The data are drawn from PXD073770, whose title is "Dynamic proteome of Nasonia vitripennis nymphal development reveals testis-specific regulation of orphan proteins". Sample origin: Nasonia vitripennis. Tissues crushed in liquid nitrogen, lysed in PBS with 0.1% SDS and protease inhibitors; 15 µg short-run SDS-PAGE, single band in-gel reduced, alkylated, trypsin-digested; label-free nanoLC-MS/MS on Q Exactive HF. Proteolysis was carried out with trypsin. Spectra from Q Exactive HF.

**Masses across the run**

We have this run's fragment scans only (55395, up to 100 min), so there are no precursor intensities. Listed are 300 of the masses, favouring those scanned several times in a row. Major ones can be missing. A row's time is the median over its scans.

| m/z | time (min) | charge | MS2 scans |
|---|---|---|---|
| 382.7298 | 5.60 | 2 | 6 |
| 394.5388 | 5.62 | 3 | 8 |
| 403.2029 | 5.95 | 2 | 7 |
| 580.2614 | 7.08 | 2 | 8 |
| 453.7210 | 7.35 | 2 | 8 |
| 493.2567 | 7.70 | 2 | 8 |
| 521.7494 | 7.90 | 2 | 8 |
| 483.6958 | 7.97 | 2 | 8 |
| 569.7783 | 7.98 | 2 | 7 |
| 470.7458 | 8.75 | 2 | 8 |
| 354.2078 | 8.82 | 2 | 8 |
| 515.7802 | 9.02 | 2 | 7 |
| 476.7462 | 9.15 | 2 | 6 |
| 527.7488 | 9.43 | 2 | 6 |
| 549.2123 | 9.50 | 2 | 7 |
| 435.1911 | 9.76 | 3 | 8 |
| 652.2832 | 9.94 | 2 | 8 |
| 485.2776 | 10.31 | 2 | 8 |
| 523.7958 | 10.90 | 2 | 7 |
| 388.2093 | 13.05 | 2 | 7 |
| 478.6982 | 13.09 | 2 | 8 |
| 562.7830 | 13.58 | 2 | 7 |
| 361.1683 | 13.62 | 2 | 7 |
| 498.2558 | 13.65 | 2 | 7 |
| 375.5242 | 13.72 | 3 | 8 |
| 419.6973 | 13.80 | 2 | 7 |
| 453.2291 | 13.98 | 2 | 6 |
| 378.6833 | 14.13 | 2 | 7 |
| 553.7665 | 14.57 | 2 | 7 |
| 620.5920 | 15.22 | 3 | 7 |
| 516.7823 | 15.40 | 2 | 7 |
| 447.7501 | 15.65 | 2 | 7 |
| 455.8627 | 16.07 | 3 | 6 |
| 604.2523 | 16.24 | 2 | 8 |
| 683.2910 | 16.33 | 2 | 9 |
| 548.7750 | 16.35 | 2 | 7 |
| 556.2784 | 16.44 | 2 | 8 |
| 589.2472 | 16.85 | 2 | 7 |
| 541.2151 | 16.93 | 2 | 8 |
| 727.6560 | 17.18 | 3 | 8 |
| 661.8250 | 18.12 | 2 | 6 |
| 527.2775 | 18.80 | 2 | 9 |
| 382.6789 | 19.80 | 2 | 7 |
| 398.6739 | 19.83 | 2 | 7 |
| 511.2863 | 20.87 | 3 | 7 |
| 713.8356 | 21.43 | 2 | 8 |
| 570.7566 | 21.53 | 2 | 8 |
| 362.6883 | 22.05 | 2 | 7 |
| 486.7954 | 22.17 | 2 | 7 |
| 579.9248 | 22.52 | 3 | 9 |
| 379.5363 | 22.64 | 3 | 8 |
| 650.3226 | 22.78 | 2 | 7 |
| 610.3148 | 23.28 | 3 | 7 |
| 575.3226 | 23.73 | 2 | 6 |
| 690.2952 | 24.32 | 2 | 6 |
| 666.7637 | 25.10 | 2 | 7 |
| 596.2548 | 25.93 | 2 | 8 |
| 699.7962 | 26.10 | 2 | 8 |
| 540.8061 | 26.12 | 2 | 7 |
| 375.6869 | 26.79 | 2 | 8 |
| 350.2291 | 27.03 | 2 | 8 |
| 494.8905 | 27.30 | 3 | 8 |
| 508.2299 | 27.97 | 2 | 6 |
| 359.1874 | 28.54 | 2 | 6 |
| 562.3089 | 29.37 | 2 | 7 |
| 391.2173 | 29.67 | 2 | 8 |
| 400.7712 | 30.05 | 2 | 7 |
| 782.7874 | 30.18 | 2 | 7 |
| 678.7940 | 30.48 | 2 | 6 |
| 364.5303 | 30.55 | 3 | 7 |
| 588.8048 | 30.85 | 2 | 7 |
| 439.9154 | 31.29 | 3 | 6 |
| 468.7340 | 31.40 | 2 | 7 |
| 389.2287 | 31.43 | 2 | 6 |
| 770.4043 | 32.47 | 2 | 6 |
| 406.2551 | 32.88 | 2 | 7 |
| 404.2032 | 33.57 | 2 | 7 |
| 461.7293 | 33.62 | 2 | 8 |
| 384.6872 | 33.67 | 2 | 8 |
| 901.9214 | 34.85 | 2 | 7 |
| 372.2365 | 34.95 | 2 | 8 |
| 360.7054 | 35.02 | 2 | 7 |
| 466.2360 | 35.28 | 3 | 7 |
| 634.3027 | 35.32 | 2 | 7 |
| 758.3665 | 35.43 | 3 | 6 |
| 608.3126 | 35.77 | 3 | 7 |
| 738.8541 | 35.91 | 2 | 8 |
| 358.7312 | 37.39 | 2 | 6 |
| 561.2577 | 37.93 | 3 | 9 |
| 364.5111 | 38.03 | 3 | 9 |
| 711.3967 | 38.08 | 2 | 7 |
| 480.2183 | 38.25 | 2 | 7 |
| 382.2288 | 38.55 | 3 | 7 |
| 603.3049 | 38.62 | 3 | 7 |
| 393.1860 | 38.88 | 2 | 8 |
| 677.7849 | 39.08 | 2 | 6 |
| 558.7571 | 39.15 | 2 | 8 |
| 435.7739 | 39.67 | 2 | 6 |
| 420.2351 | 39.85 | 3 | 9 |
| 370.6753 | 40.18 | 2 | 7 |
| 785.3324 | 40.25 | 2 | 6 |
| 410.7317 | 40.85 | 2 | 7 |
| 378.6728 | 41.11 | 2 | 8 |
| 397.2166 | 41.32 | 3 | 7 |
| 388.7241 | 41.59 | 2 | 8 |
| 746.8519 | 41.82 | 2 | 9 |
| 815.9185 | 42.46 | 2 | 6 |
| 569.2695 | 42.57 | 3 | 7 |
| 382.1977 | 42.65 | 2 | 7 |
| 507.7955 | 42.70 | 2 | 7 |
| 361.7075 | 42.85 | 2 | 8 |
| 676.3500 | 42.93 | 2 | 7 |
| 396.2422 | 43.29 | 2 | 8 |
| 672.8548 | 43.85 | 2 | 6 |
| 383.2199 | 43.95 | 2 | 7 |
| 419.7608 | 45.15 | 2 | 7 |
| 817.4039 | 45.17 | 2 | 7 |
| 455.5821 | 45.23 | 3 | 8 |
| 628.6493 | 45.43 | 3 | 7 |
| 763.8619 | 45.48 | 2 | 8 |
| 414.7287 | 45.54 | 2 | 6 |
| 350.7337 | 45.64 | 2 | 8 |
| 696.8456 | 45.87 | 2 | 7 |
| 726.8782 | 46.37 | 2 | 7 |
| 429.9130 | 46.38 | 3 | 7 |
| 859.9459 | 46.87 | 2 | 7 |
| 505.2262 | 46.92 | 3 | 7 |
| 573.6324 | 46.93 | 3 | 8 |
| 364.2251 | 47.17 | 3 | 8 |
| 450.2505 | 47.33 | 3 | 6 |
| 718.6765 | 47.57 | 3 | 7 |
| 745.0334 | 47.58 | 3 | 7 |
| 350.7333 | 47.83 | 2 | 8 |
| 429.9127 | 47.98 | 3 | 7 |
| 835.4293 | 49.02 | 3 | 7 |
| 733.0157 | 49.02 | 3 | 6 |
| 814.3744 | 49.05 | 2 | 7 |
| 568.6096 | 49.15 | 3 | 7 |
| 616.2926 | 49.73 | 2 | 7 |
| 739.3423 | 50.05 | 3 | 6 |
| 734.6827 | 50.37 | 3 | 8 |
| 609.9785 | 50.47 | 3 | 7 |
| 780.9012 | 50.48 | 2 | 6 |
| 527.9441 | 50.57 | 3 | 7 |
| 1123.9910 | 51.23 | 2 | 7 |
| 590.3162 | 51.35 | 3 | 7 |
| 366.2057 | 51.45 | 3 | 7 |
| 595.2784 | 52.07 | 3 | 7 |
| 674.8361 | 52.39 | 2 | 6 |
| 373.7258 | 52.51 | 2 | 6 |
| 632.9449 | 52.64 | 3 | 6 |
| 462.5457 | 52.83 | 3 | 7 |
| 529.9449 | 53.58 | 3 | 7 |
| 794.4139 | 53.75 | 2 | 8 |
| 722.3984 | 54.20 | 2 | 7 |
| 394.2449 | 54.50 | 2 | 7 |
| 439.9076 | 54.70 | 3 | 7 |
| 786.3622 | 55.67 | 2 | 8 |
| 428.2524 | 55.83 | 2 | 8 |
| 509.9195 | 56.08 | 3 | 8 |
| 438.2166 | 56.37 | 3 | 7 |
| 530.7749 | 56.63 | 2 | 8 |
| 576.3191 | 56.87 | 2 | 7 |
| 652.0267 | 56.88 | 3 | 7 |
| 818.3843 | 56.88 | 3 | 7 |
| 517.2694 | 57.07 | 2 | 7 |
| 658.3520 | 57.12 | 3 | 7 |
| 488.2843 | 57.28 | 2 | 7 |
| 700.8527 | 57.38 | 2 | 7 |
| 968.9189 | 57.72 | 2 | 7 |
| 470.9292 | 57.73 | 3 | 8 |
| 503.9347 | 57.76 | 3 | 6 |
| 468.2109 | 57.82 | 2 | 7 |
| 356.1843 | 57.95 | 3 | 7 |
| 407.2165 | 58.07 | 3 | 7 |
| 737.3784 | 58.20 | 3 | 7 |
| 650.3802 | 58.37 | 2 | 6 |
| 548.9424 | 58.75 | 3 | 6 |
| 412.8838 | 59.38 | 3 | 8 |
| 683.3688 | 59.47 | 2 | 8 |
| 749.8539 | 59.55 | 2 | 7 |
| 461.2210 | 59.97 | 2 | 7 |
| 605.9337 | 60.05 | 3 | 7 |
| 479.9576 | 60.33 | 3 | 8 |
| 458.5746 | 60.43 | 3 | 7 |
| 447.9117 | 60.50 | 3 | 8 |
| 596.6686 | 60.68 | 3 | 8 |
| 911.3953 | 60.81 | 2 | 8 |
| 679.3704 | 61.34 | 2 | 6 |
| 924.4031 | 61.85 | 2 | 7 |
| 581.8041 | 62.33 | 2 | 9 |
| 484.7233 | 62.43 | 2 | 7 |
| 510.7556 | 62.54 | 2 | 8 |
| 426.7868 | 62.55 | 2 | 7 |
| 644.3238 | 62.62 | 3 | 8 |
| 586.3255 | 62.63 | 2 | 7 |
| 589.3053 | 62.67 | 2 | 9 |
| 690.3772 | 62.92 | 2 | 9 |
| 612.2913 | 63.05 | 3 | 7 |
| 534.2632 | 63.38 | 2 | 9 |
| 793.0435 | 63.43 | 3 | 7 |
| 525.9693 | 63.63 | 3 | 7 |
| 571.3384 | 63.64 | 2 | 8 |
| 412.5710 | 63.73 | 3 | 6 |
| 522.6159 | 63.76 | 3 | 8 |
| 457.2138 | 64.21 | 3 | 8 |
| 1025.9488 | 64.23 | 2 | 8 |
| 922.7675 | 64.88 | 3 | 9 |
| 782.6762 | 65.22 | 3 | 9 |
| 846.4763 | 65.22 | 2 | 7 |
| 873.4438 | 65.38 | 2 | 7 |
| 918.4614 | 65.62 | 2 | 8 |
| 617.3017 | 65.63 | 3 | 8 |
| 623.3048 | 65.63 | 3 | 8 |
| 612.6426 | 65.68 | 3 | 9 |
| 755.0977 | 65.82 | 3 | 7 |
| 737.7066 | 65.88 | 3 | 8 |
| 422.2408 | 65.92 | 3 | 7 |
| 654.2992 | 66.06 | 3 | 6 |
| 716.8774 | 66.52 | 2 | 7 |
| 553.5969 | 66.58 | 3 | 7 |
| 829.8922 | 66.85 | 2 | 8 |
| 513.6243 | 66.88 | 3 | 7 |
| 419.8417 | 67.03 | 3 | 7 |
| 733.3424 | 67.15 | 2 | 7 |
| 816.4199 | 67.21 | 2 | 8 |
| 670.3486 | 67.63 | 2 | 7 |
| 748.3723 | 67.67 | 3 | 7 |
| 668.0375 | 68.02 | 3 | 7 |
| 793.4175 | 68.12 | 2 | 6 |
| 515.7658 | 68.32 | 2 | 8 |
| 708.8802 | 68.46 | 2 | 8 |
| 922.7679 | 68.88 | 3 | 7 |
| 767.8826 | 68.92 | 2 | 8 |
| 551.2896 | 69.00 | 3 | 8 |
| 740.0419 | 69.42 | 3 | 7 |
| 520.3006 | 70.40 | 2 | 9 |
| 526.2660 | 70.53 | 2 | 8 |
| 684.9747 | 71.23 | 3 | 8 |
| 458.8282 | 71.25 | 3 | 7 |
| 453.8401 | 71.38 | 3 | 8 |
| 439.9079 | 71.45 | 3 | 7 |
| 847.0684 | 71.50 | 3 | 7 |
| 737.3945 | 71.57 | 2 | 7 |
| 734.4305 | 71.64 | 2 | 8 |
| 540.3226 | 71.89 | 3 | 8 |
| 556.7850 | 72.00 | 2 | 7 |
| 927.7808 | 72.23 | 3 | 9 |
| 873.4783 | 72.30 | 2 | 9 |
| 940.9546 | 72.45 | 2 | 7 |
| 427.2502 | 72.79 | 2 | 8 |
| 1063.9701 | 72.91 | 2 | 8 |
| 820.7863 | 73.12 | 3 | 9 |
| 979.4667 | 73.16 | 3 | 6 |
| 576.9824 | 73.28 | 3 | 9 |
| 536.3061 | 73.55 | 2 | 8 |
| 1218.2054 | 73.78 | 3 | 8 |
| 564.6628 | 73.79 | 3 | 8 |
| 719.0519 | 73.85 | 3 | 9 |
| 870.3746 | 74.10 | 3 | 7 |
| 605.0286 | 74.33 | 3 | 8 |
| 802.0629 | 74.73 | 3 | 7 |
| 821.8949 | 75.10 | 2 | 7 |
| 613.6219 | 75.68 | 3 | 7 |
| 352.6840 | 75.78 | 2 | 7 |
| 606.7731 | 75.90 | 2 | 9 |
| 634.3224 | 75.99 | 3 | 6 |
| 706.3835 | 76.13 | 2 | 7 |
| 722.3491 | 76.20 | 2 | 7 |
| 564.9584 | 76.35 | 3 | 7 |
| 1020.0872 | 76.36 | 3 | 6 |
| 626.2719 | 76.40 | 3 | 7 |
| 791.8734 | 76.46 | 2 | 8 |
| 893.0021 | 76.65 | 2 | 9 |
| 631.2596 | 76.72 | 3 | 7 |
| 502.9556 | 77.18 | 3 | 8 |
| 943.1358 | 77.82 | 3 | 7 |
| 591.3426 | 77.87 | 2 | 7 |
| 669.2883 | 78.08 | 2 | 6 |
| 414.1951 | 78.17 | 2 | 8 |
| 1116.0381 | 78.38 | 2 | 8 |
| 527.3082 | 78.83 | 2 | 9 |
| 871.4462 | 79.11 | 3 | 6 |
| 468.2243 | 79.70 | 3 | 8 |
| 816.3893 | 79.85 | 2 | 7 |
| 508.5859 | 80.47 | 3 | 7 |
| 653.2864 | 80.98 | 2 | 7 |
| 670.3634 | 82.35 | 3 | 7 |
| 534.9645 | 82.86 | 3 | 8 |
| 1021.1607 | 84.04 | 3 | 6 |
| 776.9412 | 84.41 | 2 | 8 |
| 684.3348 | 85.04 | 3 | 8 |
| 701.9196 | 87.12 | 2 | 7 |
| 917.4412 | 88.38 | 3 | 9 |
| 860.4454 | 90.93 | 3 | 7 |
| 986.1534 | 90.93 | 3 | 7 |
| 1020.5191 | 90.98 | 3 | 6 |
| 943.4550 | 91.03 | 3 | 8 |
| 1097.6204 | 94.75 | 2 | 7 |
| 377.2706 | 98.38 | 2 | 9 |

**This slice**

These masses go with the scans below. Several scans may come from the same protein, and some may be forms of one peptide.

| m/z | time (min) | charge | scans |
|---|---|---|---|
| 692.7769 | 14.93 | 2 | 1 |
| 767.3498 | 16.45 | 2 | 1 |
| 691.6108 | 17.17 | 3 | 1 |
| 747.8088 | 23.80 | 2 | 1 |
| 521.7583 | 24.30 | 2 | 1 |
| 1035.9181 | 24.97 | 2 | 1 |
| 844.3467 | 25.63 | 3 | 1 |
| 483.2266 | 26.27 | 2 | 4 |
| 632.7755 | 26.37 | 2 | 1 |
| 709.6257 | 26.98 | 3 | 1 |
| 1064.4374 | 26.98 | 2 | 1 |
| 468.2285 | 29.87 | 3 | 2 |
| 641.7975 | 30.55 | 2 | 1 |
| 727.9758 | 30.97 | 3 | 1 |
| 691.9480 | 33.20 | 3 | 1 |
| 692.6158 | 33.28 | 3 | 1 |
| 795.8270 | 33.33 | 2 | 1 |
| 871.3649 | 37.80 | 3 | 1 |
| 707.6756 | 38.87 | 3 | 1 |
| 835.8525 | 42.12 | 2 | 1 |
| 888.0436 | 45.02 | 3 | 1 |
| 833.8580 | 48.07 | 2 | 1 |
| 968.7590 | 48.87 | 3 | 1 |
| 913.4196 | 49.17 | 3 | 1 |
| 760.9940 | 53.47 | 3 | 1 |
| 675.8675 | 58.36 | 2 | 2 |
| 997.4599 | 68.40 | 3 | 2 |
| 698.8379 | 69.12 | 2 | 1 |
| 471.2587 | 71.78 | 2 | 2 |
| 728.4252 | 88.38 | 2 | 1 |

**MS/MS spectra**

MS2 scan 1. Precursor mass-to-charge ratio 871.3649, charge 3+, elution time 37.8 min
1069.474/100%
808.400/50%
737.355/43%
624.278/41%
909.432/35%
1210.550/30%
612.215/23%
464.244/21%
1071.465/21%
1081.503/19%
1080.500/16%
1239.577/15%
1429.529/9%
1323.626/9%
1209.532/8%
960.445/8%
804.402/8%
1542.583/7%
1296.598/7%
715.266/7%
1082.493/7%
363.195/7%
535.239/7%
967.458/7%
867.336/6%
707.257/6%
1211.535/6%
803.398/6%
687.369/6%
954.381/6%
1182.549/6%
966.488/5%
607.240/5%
Possible peptides:
1. ADHQC[+57.0215]PTGSSC[+57.0215]NGGIC[+57.0215]TALC[+57.0215]TSTR as its M+1 isotope	98%
Source protein: Dumpy (A0A7M7QVF9)
Peak labels: 1069.47 y9, 808.40 y7, 737.36 y6, 624.28 y5, 909.43 y8, 612.22 b5, 464.24 y4, 1071.47 y20-H2O++, 1239.58 y11, 1429.53 b14, 1542.58 b15, 1296.60 y12, 715.27 b14++, 363.20 y3, 535.24 y9++, 867.34 b8, 954.38 b9, 1182.55 y10, 607.24 y5-NH3

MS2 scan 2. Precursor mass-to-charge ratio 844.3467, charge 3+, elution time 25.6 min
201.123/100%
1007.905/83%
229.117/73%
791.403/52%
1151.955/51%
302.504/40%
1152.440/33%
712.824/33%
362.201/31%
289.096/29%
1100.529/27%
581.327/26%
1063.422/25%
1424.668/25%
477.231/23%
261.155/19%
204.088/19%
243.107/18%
Possible peptides:
1. VEC[+57.0215]QSNNDC[+57.0215]PGDKYC[+57.0215]NIDTNK	90%
Source protein: Dumpy (A0A7M7QVF9)
Peak labels: 201.12 a2, 1007.91 y17++, 229.12 b2, 1151.96 y19++, 712.82 y12++, 362.20 y3, 289.10 int C[+57.0215]Q, 1063.42 y18-NH3++, 477.23 y4, 261.16 y2

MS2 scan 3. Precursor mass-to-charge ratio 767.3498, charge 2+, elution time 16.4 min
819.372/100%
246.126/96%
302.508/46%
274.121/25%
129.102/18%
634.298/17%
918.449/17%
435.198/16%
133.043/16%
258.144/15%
Possible peptides:
1. C[+57.0215]INNNVGQAQC[+57.0215]QK	90%
Source protein: Dumpy (A0A7M7QVF9)
Peak labels: 819.37 y7, 246.13 a2, 274.12 b2, 129.10 y1-H2O, 634.30 y5, 918.45 y8, 435.20 y3, 133.04 a1, 258.14 y2-NH3

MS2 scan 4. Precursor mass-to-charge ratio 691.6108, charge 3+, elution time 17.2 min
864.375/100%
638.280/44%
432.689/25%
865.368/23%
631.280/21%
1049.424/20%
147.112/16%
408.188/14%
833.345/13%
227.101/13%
Possible peptides:
1. KDQC[+57.0215]VSDTDC[+57.0215]PETETC[+57.0215]K	90%
Source protein: Dumpy (A0A7M7QVF9)
Peak labels: 864.38 y7, 638.28 y5, 432.69 y7++, 631.28 b5, 1049.42 b9, 147.11 y1, 408.19 y3, 833.35 b7, 227.10 b2-NH3

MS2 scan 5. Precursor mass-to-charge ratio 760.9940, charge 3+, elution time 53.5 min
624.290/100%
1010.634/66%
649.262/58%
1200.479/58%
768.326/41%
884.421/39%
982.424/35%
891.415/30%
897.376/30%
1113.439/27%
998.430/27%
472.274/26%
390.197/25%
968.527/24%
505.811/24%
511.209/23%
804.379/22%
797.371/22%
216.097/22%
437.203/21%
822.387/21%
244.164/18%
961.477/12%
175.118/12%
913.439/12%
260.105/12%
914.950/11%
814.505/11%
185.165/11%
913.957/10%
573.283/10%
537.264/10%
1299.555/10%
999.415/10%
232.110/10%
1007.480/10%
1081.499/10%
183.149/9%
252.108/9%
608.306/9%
Possible peptides:
1. HNVC[+57.0215]LPTC[+57.0215]VSDTEC[+57.0215]AFNEK	99%
Source protein: Dumpy (A0A7M7QVF9)
Peak labels: 624.29 b5, 1200.48 y10, 768.33 y6, 982.42 b8, 897.38 y7, 1113.44 y9, 998.43 y8, 390.20 y3, 511.21 b4, 804.38 b7-H2O, 822.39 b7, 260.11 int VC[+57.0215], 537.26 y4, 1299.56 y11, 232.11 int VC[+57.0215]-CO, 1081.50 b9, 252.11 b2, 608.31 y5

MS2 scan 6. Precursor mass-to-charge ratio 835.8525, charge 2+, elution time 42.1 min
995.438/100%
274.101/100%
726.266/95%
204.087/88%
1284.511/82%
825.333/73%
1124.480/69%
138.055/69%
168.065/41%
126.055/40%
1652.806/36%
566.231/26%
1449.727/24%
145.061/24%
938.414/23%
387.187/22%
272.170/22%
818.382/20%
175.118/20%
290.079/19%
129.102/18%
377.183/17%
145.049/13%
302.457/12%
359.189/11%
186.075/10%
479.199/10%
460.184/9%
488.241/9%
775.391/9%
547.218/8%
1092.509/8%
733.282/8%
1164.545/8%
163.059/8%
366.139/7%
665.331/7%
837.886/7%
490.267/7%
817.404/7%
Possible peptides:
1. SGEIC[+57.0215]EGLVC[+57.0215]SSGC[+57.0215]R	99%
Source protein: Dumpy (A0A7M7QVF9)
Peak labels: 995.44 y9, 274.10 b3, 726.27 y6, 1284.51 y11, 825.33 y7, 1124.48 y10, 566.23 y5, 145.06 b2, 938.41 y8, 387.19 b4, 175.12 y1, 290.08 int C[+57.0215]E, 359.19 a4, 479.20 y4, 460.18 int GEIC[+57.0215], 547.22 b5, 733.28 b7

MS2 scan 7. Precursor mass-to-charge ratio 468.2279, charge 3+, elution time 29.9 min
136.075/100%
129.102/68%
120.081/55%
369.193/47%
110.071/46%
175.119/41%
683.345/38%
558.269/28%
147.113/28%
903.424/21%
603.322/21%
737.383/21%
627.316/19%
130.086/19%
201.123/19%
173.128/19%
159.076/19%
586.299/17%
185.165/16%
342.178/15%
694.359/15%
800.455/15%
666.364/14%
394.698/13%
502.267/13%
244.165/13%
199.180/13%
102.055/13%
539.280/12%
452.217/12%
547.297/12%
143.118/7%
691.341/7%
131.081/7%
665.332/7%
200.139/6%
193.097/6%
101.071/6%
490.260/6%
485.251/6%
Possible peptides:
1. TGNQVFEHDSLR	90%
Source protein: SRP54-type proteins GTP-binding domain-containing protein (A0A7M7HHA1)
Peak labels: 120.08 immonium F, 110.07 immonium H, 175.12 y1, 903.42 y7, 627.32 y5, 159.08 b2, 342.18 int NQV, 102.06 immonium E, 452.22 y7++, 131.08 a2, 101.07 immonium Q, 490.26 y4

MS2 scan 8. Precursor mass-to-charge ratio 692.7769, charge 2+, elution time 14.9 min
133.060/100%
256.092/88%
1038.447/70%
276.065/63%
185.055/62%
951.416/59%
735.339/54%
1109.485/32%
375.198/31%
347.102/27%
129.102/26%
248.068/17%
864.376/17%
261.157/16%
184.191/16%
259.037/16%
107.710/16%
Possible peptides:
1. DC[+57.0215]ASSESC[+57.0215]INNK	99%
Source protein: Dumpy (A0A7M7QVF9)
Peak labels: 1038.45 y9, 276.07 b2, 951.42 y8, 735.34 y6, 1109.49 y10, 375.20 y3, 347.10 b3, 129.10 y1-H2O, 248.07 a2, 864.38 y7, 261.16 y2

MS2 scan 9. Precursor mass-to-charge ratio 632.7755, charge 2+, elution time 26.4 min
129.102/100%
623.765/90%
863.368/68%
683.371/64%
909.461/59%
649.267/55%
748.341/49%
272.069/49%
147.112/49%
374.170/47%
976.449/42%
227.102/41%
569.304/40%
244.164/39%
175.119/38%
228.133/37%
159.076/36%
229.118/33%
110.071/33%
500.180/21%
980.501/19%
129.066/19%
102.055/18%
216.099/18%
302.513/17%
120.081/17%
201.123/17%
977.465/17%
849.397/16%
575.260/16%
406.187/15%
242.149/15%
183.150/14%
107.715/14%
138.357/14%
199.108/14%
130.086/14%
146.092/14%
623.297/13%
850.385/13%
Possible peptides:
1. QC[+57.0215]LDVNEC[+57.0215]AR	99%
Source protein: Dumpy (A0A7M7QVF9)
Peak labels: 623.77 prec-H2O++, 863.37 y7, 649.27 y5, 748.34 y6, 272.07 b2-NH3, 976.45 y8, 175.12 y1, 500.18 b4-NH3, 102.06 immonium E, 406.19 y3

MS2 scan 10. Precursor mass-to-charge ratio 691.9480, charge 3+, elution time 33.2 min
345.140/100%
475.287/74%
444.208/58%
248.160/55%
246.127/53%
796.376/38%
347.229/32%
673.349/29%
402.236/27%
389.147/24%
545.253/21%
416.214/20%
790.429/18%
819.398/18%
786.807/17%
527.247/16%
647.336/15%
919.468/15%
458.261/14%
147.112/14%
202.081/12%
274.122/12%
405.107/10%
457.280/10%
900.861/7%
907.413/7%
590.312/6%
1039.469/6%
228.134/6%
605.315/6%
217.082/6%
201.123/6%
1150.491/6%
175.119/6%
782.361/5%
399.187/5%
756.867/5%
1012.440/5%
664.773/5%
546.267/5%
Possible peptides:
1. C[+57.0215]LDIDEC[+57.0215]EDQPC[+57.0215]HPSAK	99%
Source protein: Dumpy (A0A7M7QVF9)
Peak labels: 246.13 a2, 796.38 y7, 402.24 y4, 389.15 b3, 786.81 y13++, 147.11 y1, 274.12 b2, 405.11 int DEC[+57.0215], 900.86 y15++, 907.41 y8-NH3, 1039.47 y9, 201.12 y2-NH3, 1150.49 y10-H2O, 664.77 y11++

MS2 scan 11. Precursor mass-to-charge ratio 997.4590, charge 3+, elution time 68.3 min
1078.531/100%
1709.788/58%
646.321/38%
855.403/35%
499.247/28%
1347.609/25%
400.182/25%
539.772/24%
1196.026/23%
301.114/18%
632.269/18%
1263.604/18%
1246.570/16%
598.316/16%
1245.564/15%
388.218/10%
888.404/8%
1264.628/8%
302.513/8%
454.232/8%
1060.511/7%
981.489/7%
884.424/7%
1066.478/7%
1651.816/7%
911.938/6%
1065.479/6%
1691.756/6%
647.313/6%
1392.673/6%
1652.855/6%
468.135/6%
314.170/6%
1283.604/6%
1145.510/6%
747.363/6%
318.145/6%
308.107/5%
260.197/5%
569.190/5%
Possible peptides:
1. VVDGQVTC[+57.0215]FC[+57.0215]LPGYEGQPPHTPC[+57.0215]ELK as its M+2 isotope	99%
Source protein: Dumpy (A0A7M7QVF9)
Peak labels: 1078.53 y9, 1709.79 y15, 646.32 y5, 855.40 y15++, 499.25 b5, 400.18 int VDGQ, 539.77 y9++, 1196.03 y20++, 301.11 int DGQ, 632.27 int PGYEGQ, 1263.60 y11, 1246.57 y11-NH3, 598.32 b6, 1245.56 y21++, 1060.51 y9-H2O, 981.49 y8, 884.42 y7, 911.94 y16++, 1065.48 y18++, 1691.76 y15-H2O, 1392.67 y12, 468.14 int C[+57.0215]FC[+57.0215], 314.17 b3, 1145.51 y19++, 747.36 y6, 318.15 int PGY, 308.11 int C[+57.0215]F, 260.20 y2

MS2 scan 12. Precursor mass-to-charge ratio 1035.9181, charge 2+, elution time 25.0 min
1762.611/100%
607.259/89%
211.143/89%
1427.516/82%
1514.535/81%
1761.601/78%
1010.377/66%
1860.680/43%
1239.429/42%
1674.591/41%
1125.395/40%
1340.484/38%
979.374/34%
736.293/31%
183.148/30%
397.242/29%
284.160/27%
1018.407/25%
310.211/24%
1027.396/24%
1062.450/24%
Possible peptides:
1. LPVSC[+57.0215]SSTNDC[+57.0215]NEGNTC[+57.0215]R	99%
Source protein: Dumpy (A0A7M7QVF9)
Peak labels: 1762.61 y15 isotope, 607.26 y5, 211.14 b2, 1427.52 y12, 1514.54 y13, 1761.60 y15, 1010.38 y8, 1860.68 y16, 1239.43 y10, 1674.59 y14, 1125.40 y9, 1340.48 y11, 979.37 y17++, 736.29 y6, 183.15 a2, 397.24 b4, 284.16 int PVS, 310.21 b3, 1027.40 prec-NH3++

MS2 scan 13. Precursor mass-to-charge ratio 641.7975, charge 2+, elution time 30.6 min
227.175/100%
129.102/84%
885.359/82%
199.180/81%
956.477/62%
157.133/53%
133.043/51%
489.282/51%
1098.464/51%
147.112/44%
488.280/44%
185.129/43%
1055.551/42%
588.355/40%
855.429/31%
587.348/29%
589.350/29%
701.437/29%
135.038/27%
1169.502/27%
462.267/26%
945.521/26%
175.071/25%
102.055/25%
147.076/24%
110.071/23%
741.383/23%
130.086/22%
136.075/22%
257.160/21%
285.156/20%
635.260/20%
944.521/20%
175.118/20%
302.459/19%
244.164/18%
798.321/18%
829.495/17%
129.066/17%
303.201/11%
Possible peptides:
1. IAGGVSYC[+57.0215]AC[+57.0215]PK	99%
Source protein: Dumpy (A0A7M7QVF9)
Peak labels: 129.10 y1-H2O, 885.36 y7, 157.13 a2, 133.04 immonium C(cam), 1098.46 y10, 147.11 y1, 185.13 b2, 1169.50 y11, 130.09 y1-NH3, 136.08 immonium Y, 285.16 int AGGV, 635.26 y5, 244.16 y2, 798.32 y6

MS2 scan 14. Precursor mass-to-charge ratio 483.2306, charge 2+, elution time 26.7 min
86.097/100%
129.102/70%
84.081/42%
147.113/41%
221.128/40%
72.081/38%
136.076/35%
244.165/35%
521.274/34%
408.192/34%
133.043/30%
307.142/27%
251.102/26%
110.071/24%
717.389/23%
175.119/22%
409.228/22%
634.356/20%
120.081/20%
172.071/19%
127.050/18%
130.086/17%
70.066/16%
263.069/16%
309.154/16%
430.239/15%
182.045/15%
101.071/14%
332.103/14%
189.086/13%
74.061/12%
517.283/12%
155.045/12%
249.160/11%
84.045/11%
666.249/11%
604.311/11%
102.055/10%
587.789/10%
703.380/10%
Possible peptides:
1. GNC[+57.0215]LLTC[+57.0215]K	99%
Source protein: Dumpy (A0A7M7QVF9)
Peak labels: 86.10 immonium L/I, 129.10 y1-H2O, 84.08 immonium K-NH3, 147.11 y1, 521.27 y4, 408.19 y3, 133.04 immonium C(cam), 307.14 y2, 634.36 y5, 172.07 b2, 130.09 y1-NH3, 332.10 b3, 74.06 immonium T, 155.05 b2-NH3

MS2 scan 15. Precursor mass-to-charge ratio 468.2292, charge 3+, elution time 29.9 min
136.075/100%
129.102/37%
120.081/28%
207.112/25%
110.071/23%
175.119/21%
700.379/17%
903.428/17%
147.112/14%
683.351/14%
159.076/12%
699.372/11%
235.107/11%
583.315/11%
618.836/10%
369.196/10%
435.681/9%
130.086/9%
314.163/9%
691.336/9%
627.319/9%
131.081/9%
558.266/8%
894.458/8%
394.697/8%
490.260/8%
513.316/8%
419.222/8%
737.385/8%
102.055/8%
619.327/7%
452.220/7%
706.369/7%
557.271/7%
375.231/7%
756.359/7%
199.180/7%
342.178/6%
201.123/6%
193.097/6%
Same precursor as scan 7 and at about the same time. Recurring here: that scan's b2, y1, y4, y5, y7 and y7++.
Possible peptides:
1. TGNQVFEHDSLR	99%
Source protein: SRP54-type proteins GTP-binding domain-containing protein (A0A7M7HHA1)
Peak labels: 120.08 immonium F, 110.07 immonium H, 175.12 y1, 903.43 y7, 159.08 b2, 314.16 y5++, 627.32 y5, 131.08 a2, 490.26 y4, 102.06 immonium E, 452.22 y7++, 557.27 y9-NH3++, 375.23 y3, 756.36 y6, 342.18 int NQV

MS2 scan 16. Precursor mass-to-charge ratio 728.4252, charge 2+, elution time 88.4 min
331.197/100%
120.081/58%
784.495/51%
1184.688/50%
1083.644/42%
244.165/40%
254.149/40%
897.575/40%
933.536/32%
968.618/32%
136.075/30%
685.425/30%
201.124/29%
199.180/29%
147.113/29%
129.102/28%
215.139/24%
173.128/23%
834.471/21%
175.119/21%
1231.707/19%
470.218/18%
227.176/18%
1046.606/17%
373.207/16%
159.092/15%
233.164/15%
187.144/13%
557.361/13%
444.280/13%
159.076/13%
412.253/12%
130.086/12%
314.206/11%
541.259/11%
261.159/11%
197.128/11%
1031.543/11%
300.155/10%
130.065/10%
Possible peptides:
1. ASLTDALVQILSPK	99%
Source protein: SRP54-type proteins GTP-binding domain-containing protein (A0A7M7HHA1)
Peak labels: 331.20 y3, 784.50 y7, 1184.69 y11, 1083.64 y10, 244.17 y2, 254.15 b3-H2O, 897.58 y8, 968.62 y9, 685.43 y6, 201.12 int SL, 199.18 int IL-CO, 147.11 y1, 129.10 y1-H2O, 215.14 int LT, 173.13 int SL-CO, 227.18 int IL, 373.21 b4, 187.14 int LT-CO, 557.36 y5, 444.28 y4, 159.08 b2, 412.25 int ALVQ, 130.09 y1-NH3, 314.21 int ILS, 541.26 b6-H2O, 197.13 int LT-H2O, 300.16 int DAL

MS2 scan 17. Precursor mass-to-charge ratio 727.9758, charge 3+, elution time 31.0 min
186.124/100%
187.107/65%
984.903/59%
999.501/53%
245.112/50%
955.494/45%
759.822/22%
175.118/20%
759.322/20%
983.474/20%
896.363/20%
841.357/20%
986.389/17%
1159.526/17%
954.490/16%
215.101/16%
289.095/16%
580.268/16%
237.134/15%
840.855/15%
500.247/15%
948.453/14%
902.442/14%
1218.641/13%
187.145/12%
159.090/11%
Possible peptides:
1. NVC[+57.0215]QYNEDC[+57.0215]PPNKLC[+57.0215]DR	90%
Source protein: Dumpy (A0A7M7QVF9)
Peak labels: 186.12 a2, 984.90 y15++, 999.50 y8, 759.82 y12++ isotope, 175.12 y1, 759.32 y12++, 896.36 y14-NH3++, 841.36 y13++ isotope, 1159.53 y9, 289.10 int C[+57.0215]Q, 580.27 y9++, 840.86 y13++, 500.25 y8++, 902.44 y7

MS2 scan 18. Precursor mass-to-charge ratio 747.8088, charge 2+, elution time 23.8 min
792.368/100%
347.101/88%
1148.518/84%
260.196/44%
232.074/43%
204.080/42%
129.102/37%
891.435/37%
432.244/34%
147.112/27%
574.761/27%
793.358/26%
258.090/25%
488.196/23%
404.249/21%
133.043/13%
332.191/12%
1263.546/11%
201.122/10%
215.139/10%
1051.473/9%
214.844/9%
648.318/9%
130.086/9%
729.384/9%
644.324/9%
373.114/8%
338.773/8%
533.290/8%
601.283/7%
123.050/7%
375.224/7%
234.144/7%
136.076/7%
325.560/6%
Possible peptides:
1. C[+57.0215]ADPC[+57.0215]VGSC[+57.0215]GVNAK	99%
Source protein: Dumpy (A0A7M7QVF9)
Peak labels: 792.37 y8, 347.10 b3, 1148.52 y11, 232.07 b2, 204.08 a2, 129.10 y1-H2O, 891.44 y9, 147.11 y1, 574.76 y11++, 258.09 int PC[+57.0215], 133.04 a1, 332.19 y3, 1263.55 y12, 201.12 y2-NH3, 1051.47 y10, 648.32 y6, 130.09 y1-NH3

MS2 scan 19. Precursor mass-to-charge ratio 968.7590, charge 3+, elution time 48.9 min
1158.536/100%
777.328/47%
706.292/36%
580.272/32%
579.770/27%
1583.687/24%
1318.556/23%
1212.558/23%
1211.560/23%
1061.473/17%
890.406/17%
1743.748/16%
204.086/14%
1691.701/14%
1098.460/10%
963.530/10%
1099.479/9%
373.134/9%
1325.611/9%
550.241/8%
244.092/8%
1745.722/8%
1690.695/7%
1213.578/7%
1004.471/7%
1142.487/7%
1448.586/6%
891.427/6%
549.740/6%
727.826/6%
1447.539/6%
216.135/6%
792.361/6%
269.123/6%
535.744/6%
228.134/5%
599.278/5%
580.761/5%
Possible peptides:
1. APNC[+57.0215]RPEC[+57.0215]LINEEC[+57.0215]PGNLAC[+57.0215]QNER as its M+3 isotope	99%
Source protein: Dumpy (A0A7M7QVF9)
Peak labels: 1158.54 y10, 777.33 y6, 706.29 y5, 580.27 y10++ isotope, 579.77 y10++, 1583.69 b13, 1318.56 y11, 1212.56 b10 isotope, 1211.56 b10, 1061.47 y9, 890.41 y7, 1743.75 b14, 1691.70 y14 isotope, 1098.46 b9, 373.13 int NEE, 1325.61 b11, 550.24 b9++ isotope, 244.09 int NE, 1690.70 y14, 1004.47 y8, 549.74 b9++, 727.83 b12++, 792.36 b13++, 269.12 int PGN, 228.13 int IN, 599.28 b5

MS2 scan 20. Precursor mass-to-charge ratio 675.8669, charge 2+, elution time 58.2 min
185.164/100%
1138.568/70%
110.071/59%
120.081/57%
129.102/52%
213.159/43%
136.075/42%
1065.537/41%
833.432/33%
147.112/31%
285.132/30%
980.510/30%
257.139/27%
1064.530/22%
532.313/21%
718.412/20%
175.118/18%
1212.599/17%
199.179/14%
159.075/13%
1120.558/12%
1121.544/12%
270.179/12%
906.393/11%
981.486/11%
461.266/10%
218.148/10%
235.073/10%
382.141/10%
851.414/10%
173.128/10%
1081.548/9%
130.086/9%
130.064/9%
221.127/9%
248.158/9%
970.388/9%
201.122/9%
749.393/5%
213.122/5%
Possible peptides:
1. VLGTFDSVANTVK	99%
Source protein: SRP54-type proteins GTP-binding domain-containing protein (A0A7M7HHA1)
Peak labels: 185.16 a2, 1138.57 y11, 120.08 immonium F, 129.10 y1-H2O, 213.16 b2, 833.43 y8, 147.11 y1, 980.51 y9, 1064.53 y10-NH3, 532.31 y5, 718.41 y7, 159.08 int GT, 1120.56 y11-H2O, 1121.54 y11-NH3, 270.18 b3, 461.27 y4, 173.13 int TV-CO, 1081.55 y10, 130.09 y1-NH3, 201.12 int TV

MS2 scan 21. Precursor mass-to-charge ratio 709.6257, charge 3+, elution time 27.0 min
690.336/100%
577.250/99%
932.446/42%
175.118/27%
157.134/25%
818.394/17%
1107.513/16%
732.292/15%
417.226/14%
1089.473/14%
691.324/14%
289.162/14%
Possible peptides:
1. AIC[+57.0215]NSDAEC[+57.0215]SSNQIC[+57.0215]QNR	90%
Source protein: Dumpy (A0A7M7QVF9)
Peak labels: 690.34 y5, 577.25 y4, 932.45 y7, 175.12 y1, 157.13 a2, 818.39 y6, 732.29 b7, 417.23 y3, 1089.47 y9-NH3, 289.16 y2

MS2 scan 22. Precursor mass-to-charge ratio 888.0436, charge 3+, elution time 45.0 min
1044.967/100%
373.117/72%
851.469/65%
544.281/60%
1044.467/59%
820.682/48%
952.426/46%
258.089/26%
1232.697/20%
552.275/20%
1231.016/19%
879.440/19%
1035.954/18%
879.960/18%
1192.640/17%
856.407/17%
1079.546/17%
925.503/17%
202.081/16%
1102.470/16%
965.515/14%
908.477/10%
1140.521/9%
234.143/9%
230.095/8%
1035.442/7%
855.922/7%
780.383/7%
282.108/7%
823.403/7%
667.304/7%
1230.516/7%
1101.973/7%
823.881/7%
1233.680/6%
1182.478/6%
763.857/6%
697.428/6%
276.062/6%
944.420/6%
Possible peptides:
1. NSPC[+57.0215]DPSPC[+57.0215]GPNTHC[+57.0215]TVLDNGFSK as its M+1 isotope	90%
Source protein: Dumpy (A0A7M7QVF9)
Peak labels: 1044.97 y19++ isotope, 373.12 int PC[+57.0215]D, 1044.47 y19++, 820.68 y22+++, 952.43 y17++, 552.28 y5, 1231.02 y22++ isotope, 879.44 y8, 1035.95 y19-NH3++, 202.08 b2, 1102.47 y20++ isotope, 1140.52 y10, 234.14 y2, 1035.44 y19-H2O++, 780.38 y7, 282.11 b3-NH3, 667.30 y6, 1230.52 y22++, 1101.97 y20++, 823.88 y15++

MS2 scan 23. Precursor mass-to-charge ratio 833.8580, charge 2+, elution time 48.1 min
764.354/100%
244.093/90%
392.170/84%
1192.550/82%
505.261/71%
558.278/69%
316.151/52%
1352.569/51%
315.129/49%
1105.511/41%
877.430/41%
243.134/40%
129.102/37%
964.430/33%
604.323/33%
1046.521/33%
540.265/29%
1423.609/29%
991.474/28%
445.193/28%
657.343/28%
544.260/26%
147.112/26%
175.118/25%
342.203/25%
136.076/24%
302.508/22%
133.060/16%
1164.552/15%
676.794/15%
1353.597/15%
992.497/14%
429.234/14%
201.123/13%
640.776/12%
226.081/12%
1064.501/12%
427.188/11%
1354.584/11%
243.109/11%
Possible peptides:
1. DQAC[+57.0215]SNNIC[+57.0215]VLGC[+57.0215]R	99%
Source protein: Dumpy (A0A7M7QVF9)
Peak labels: 764.35 y6, 244.09 b2, 392.17 y3, 1192.55 y10, 505.26 y4, 1352.57 y11, 315.13 b3, 1105.51 y9, 877.43 y7, 604.32 y5, 1423.61 y12, 991.47 y8, 175.12 y1, 676.79 y11++, 226.08 b2-H2O

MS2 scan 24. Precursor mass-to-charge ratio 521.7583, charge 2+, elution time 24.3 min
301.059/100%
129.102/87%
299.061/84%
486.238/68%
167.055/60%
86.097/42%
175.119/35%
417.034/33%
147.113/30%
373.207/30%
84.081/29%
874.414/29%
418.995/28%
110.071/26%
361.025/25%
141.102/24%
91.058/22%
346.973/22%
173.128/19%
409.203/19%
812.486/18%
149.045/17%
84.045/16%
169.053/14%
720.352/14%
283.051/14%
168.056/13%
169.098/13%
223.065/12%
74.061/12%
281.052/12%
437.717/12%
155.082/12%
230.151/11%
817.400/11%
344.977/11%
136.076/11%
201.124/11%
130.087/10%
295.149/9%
Possible peptides:
1. APGPSC[+57.0215]LANR	99%
Source protein: Dumpy (A0A7M7QVF9)
Peak labels: 486.24 y9++, 86.10 immonium L/I, 175.12 y1, 874.41 y8, 141.10 a2, 409.20 y7++, 720.35 y6, 169.10 b2, 437.72 y8++, 817.40 y7

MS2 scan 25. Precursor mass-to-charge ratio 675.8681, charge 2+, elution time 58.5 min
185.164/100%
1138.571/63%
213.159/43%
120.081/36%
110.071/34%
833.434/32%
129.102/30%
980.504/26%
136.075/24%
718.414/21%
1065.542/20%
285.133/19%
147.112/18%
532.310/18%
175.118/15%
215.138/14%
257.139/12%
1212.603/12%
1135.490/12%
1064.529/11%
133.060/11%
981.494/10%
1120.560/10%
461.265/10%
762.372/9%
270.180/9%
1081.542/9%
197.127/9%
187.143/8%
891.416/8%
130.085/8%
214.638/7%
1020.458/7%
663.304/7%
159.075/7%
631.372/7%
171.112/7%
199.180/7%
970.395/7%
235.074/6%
Same precursor as scan 20 and at about the same time. Shared peaks include scan 20's y1, y4, y5, y7, y8, y9, y10 and y11.
Possible peptides:
1. VLGTFDSVANTVK	99%
Source protein: SRP54-type proteins GTP-binding domain-containing protein (A0A7M7HHA1)
Peak labels: 185.16 a2, 1138.57 y11, 213.16 b2, 120.08 immonium F, 833.43 y8, 129.10 y1-H2O, 980.50 y9, 718.41 y7, 147.11 y1, 532.31 y5, 1064.53 y10-NH3, 1120.56 y11-H2O, 461.27 y4, 270.18 b3, 1081.54 y10, 130.09 y1-NH3, 159.08 int GT, 631.37 y6, 171.11 int LG

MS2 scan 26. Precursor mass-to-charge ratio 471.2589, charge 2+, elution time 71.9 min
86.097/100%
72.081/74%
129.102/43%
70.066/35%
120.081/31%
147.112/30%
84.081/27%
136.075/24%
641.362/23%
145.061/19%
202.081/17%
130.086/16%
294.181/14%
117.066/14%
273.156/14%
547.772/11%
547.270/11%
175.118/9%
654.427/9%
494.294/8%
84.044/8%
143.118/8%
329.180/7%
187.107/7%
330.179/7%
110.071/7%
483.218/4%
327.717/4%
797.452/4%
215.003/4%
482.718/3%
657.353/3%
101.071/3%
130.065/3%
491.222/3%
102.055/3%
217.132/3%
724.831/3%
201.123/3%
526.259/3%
Possible peptides:
1. SGGVFSIFK	99%
Source protein: SRP54-type proteins GTP-binding domain-containing protein (A0A7M7HHA1)
Peak labels: 86.10 immonium L/I, 72.08 immonium V, 129.10 y1-H2O, 120.08 immonium F, 147.11 y1, 84.08 immonium K-NH3, 641.36 y5, 145.06 b2, 202.08 b3, 130.09 y1-NH3, 294.18 y2, 117.07 a2, 494.29 y4, 797.45 y7, 201.12 int SI

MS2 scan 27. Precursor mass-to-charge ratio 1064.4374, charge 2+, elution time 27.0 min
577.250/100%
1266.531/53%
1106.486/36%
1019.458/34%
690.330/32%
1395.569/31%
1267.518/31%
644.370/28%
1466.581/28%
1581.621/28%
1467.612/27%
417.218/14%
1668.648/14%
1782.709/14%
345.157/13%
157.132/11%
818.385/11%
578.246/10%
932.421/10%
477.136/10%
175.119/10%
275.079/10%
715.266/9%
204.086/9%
Possible peptides:
1. AIC[+57.0215]NSDAEC[+57.0215]SSNQIC[+57.0215]QNR as its M+1 isotope	99%
Source protein: Dumpy (A0A7M7QVF9)
Peak labels: 577.25 y4, 1266.53 y10, 1106.49 y9, 1019.46 y8, 690.33 y5, 1395.57 y11, 1466.58 y12, 1581.62 y13, 417.22 y3, 1668.65 y14, 1782.71 y15, 345.16 b3, 157.13 a2, 818.39 y6, 932.42 y7, 477.14 int C[+57.0215]NSD, 175.12 y1, 275.08 int C[+57.0215]N, 715.27 b7-NH3

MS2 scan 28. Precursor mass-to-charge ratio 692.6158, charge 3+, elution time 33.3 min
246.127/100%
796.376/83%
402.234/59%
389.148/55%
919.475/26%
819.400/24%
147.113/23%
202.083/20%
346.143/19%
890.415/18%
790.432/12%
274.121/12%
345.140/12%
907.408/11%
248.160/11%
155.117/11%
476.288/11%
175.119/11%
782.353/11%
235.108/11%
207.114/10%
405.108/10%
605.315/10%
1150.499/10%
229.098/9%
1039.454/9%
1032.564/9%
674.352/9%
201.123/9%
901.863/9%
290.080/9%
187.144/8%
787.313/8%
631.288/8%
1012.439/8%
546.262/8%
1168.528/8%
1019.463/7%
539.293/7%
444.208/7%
Possible peptides:
1. C[+57.0215]LDIDEC[+57.0215]EDQPC[+57.0215]HPSAK as its M+2 isotope	99%
Source protein: Dumpy (A0A7M7QVF9)
Peak labels: 246.13 a2, 796.38 y7, 402.23 y4, 389.15 b3, 147.11 y1, 274.12 b2, 907.41 y8-NH3, 405.11 int DEC[+57.0215], 1150.50 y10-H2O, 1039.45 y9, 201.12 y2-NH3, 290.08 int EC[+57.0215], 539.29 y5

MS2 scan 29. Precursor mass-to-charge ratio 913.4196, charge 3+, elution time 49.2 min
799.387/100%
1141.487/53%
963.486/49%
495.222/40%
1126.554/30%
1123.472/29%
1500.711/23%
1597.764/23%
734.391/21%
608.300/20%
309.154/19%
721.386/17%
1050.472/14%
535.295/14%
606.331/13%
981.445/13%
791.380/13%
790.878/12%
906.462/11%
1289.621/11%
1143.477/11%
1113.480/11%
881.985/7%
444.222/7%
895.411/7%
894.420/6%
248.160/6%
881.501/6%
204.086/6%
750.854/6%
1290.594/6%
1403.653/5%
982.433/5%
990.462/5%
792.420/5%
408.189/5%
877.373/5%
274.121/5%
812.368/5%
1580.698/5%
Possible peptides:
1. VINHAAQC[+57.0215]SC[+57.0215]PPNYYGNALISC[+57.0215]TK	99%
Source protein: Dumpy (A0A7M7QVF9)
Peak labels: 799.39 y14++, 1141.49 b10, 963.49 y9, 495.22 y4, 1126.55 y10, 1123.47 b10-H2O, 1500.71 y13, 1597.76 y14, 734.39 b7, 608.30 y5, 309.15 int PPN, 721.39 y6, 535.30 b5, 606.33 b6, 981.45 b9, 791.38 y14-NH3++ isotope, 790.88 y14-NH3++, 906.46 y8, 1289.62 y11, 1113.48 a10, 894.42 b8, 248.16 y2, 750.85 y13++, 1403.65 y12, 792.42 y7, 408.19 y3

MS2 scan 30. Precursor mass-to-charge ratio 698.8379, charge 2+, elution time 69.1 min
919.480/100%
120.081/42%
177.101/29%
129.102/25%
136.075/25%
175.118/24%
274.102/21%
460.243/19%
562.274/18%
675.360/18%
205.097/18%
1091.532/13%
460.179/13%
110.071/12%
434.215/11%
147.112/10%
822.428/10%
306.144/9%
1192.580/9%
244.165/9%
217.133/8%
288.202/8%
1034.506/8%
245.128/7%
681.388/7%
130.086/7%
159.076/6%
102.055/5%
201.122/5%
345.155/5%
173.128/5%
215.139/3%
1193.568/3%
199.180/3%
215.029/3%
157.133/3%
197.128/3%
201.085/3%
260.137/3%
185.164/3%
Possible peptides:
1. GFTGDPFLQC[+57.0215]VR	99%
Source protein: Dumpy (A0A7M7QVF9)
Peak labels: 919.48 y7, 120.08 immonium F, 177.10 a2, 175.12 y1, 274.10 int TGD, 460.24 y7++, 562.27 y4, 675.36 y5, 205.10 b2, 1091.53 y9, 460.18 b5-H2O, 434.22 y3, 822.43 y6, 306.14 b3, 1192.58 y10, 217.13 int PF-CO, 1034.51 y8, 245.13 int PF, 159.08 int TG, 345.16 b4-H2O

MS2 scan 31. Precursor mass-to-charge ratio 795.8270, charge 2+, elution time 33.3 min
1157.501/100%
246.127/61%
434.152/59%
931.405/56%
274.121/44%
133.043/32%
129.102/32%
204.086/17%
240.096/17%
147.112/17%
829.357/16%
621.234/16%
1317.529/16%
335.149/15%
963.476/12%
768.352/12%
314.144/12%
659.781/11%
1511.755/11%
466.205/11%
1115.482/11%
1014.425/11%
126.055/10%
Possible peptides:
1. C[+57.0215]LC[+57.0215]PEPNVGNDC[+57.0215]R	90%
Source protein: Dumpy (A0A7M7QVF9)
Peak labels: 1157.50 y10, 246.13 a2, 434.15 b3, 931.41 y8, 274.12 b2, 133.04 a1, 621.23 y5, 1317.53 y11, 335.15 y2, 466.21 y8++

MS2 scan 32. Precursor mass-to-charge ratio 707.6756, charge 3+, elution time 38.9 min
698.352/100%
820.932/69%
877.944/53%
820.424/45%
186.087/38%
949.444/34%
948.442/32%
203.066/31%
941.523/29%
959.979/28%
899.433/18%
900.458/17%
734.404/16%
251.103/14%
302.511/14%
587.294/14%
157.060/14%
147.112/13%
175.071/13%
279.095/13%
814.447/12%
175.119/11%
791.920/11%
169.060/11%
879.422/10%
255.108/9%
Possible peptides:
1. SDYDGDANDLIVGC[+57.0215]RPKPK as its M+1 isotope	90%
Source protein: Dumpy (A0A7M7QVF9)
Peak labels: 820.93 y15++ isotope, 877.94 y16++, 820.42 y15++, 203.07 b2, 941.52 y8, 734.40 y13++, 147.11 y1, 175.07 a2, 791.92 y14++

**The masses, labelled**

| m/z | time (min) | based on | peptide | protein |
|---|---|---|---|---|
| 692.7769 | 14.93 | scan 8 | DC[+57.0215]ASSESC[+57.0215]INNK | Dumpy (A0A7M7QVF9) |
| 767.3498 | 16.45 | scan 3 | C[+57.0215]INNNVGQAQC[+57.0215]QK | Dumpy (A0A7M7QVF9) |
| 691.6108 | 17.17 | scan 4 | KDQC[+57.0215]VSDTDC[+57.0215]PETETC[+57.0215]K | Dumpy (A0A7M7QVF9) |
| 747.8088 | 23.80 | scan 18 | C[+57.0215]ADPC[+57.0215]VGSC[+57.0215]GVNAK | Dumpy (A0A7M7QVF9) |
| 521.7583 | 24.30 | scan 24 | APGPSC[+57.0215]LANR | Dumpy (A0A7M7QVF9) |
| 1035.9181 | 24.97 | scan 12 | LPVSC[+57.0215]SSTNDC[+57.0215]NEGNTC[+57.0215]R | Dumpy (A0A7M7QVF9) |
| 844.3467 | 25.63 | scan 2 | VEC[+57.0215]QSNNDC[+57.0215]PGDKYC[+57.0215]NIDTNK | Dumpy (A0A7M7QVF9) |
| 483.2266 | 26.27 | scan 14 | GNC[+57.0215]LLTC[+57.0215]K | Dumpy (A0A7M7QVF9) |
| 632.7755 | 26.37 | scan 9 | QC[+57.0215]LDVNEC[+57.0215]AR | Dumpy (A0A7M7QVF9) |
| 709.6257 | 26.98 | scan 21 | AIC[+57.0215]NSDAEC[+57.0215]SSNQIC[+57.0215]QNR | Dumpy (A0A7M7QVF9) |
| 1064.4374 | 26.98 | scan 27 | AIC[+57.0215]NSDAEC[+57.0215]SSNQIC[+57.0215]QNR as its M+1 isotope | Dumpy (A0A7M7QVF9) |
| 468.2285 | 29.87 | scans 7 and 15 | TGNQVFEHDSLR | SRP54-type proteins GTP-binding domain-containing protein (A0A7M7HHA1) |
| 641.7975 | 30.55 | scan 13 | IAGGVSYC[+57.0215]AC[+57.0215]PK | Dumpy (A0A7M7QVF9) |
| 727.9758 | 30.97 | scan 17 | NVC[+57.0215]QYNEDC[+57.0215]PPNKLC[+57.0215]DR | Dumpy (A0A7M7QVF9) |
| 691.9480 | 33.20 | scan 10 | C[+57.0215]LDIDEC[+57.0215]EDQPC[+57.0215]HPSAK | Dumpy (A0A7M7QVF9) |
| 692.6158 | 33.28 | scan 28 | C[+57.0215]LDIDEC[+57.0215]EDQPC[+57.0215]HPSAK as its M+2 isotope | Dumpy (A0A7M7QVF9) |
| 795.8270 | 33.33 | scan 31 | C[+57.0215]LC[+57.0215]PEPNVGNDC[+57.0215]R | Dumpy (A0A7M7QVF9) |
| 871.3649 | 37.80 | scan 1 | ADHQC[+57.0215]PTGSSC[+57.0215]NGGIC[+57.0215]TALC[+57.0215]TSTR as its M+1 isotope | Dumpy (A0A7M7QVF9) |
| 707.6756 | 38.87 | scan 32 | SDYDGDANDLIVGC[+57.0215]RPKPK as its M+1 isotope | Dumpy (A0A7M7QVF9) |
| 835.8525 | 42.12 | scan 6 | SGEIC[+57.0215]EGLVC[+57.0215]SSGC[+57.0215]R | Dumpy (A0A7M7QVF9) |
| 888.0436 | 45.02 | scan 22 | NSPC[+57.0215]DPSPC[+57.0215]GPNTHC[+57.0215]TVLDNGFSK as its M+1 isotope | Dumpy (A0A7M7QVF9) |
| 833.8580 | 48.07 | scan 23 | DQAC[+57.0215]SNNIC[+57.0215]VLGC[+57.0215]R | Dumpy (A0A7M7QVF9) |
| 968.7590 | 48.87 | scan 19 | APNC[+57.0215]RPEC[+57.0215]LINEEC[+57.0215]PGNLAC[+57.0215]QNER as its M+3 isotope | Dumpy (A0A7M7QVF9) |
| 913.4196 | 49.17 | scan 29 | VINHAAQC[+57.0215]SC[+57.0215]PPNYYGNALISC[+57.0215]TK | Dumpy (A0A7M7QVF9) |
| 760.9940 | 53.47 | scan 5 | HNVC[+57.0215]LPTC[+57.0215]VSDTEC[+57.0215]AFNEK | Dumpy (A0A7M7QVF9) |
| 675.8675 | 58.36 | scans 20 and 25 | VLGTFDSVANTVK | SRP54-type proteins GTP-binding domain-containing protein (A0A7M7HHA1) |
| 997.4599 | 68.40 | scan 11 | VVDGQVTC[+57.0215]FC[+57.0215]LPGYEGQPPHTPC[+57.0215]ELK as its M+2 isotope | Dumpy (A0A7M7QVF9) |
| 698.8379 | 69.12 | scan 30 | GFTGDPFLQC[+57.0215]VR | Dumpy (A0A7M7QVF9) |
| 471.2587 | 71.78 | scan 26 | SGGVFSIFK | SRP54-type proteins GTP-binding domain-containing protein (A0A7M7HHA1) |
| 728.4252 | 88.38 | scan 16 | ASLTDALVQILSPK | SRP54-type proteins GTP-binding domain-containing protein (A0A7M7HHA1) |

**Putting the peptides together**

- Scans 1, 2, 3, 4, 5, 6, 8, 9, 10, 11, 12, 13, 14, 17, 18, 19, 21, 22, 23, 24, 27, 28, 29, 30, 31 and 32: 24 peptides of Dumpy (A0A7M7QVF9). These scans cover residues 224-233, 292-304, 516-527, 1276-1292, 1571-1584, 1588-1599, 1741-1757, 1845-1865, 2074-2097, 2149-2161, 2357-2375, 2455-2491, 2495-2502, 2582-2591, 2638-2652, 2754-2771, 2812-2835, 3207-3223, 3328-3377, 4316-4327, 4391-4404 and 4690-4713 of its 16196 residues.
- Scans 7, 15, 16, 20, 25 and 26: 4 peptides of SRP54-type proteins GTP-binding domain-containing protein (A0A7M7HHA1). These scans cover residues 42-53, 312-320 and 369-395 of its 632 residues.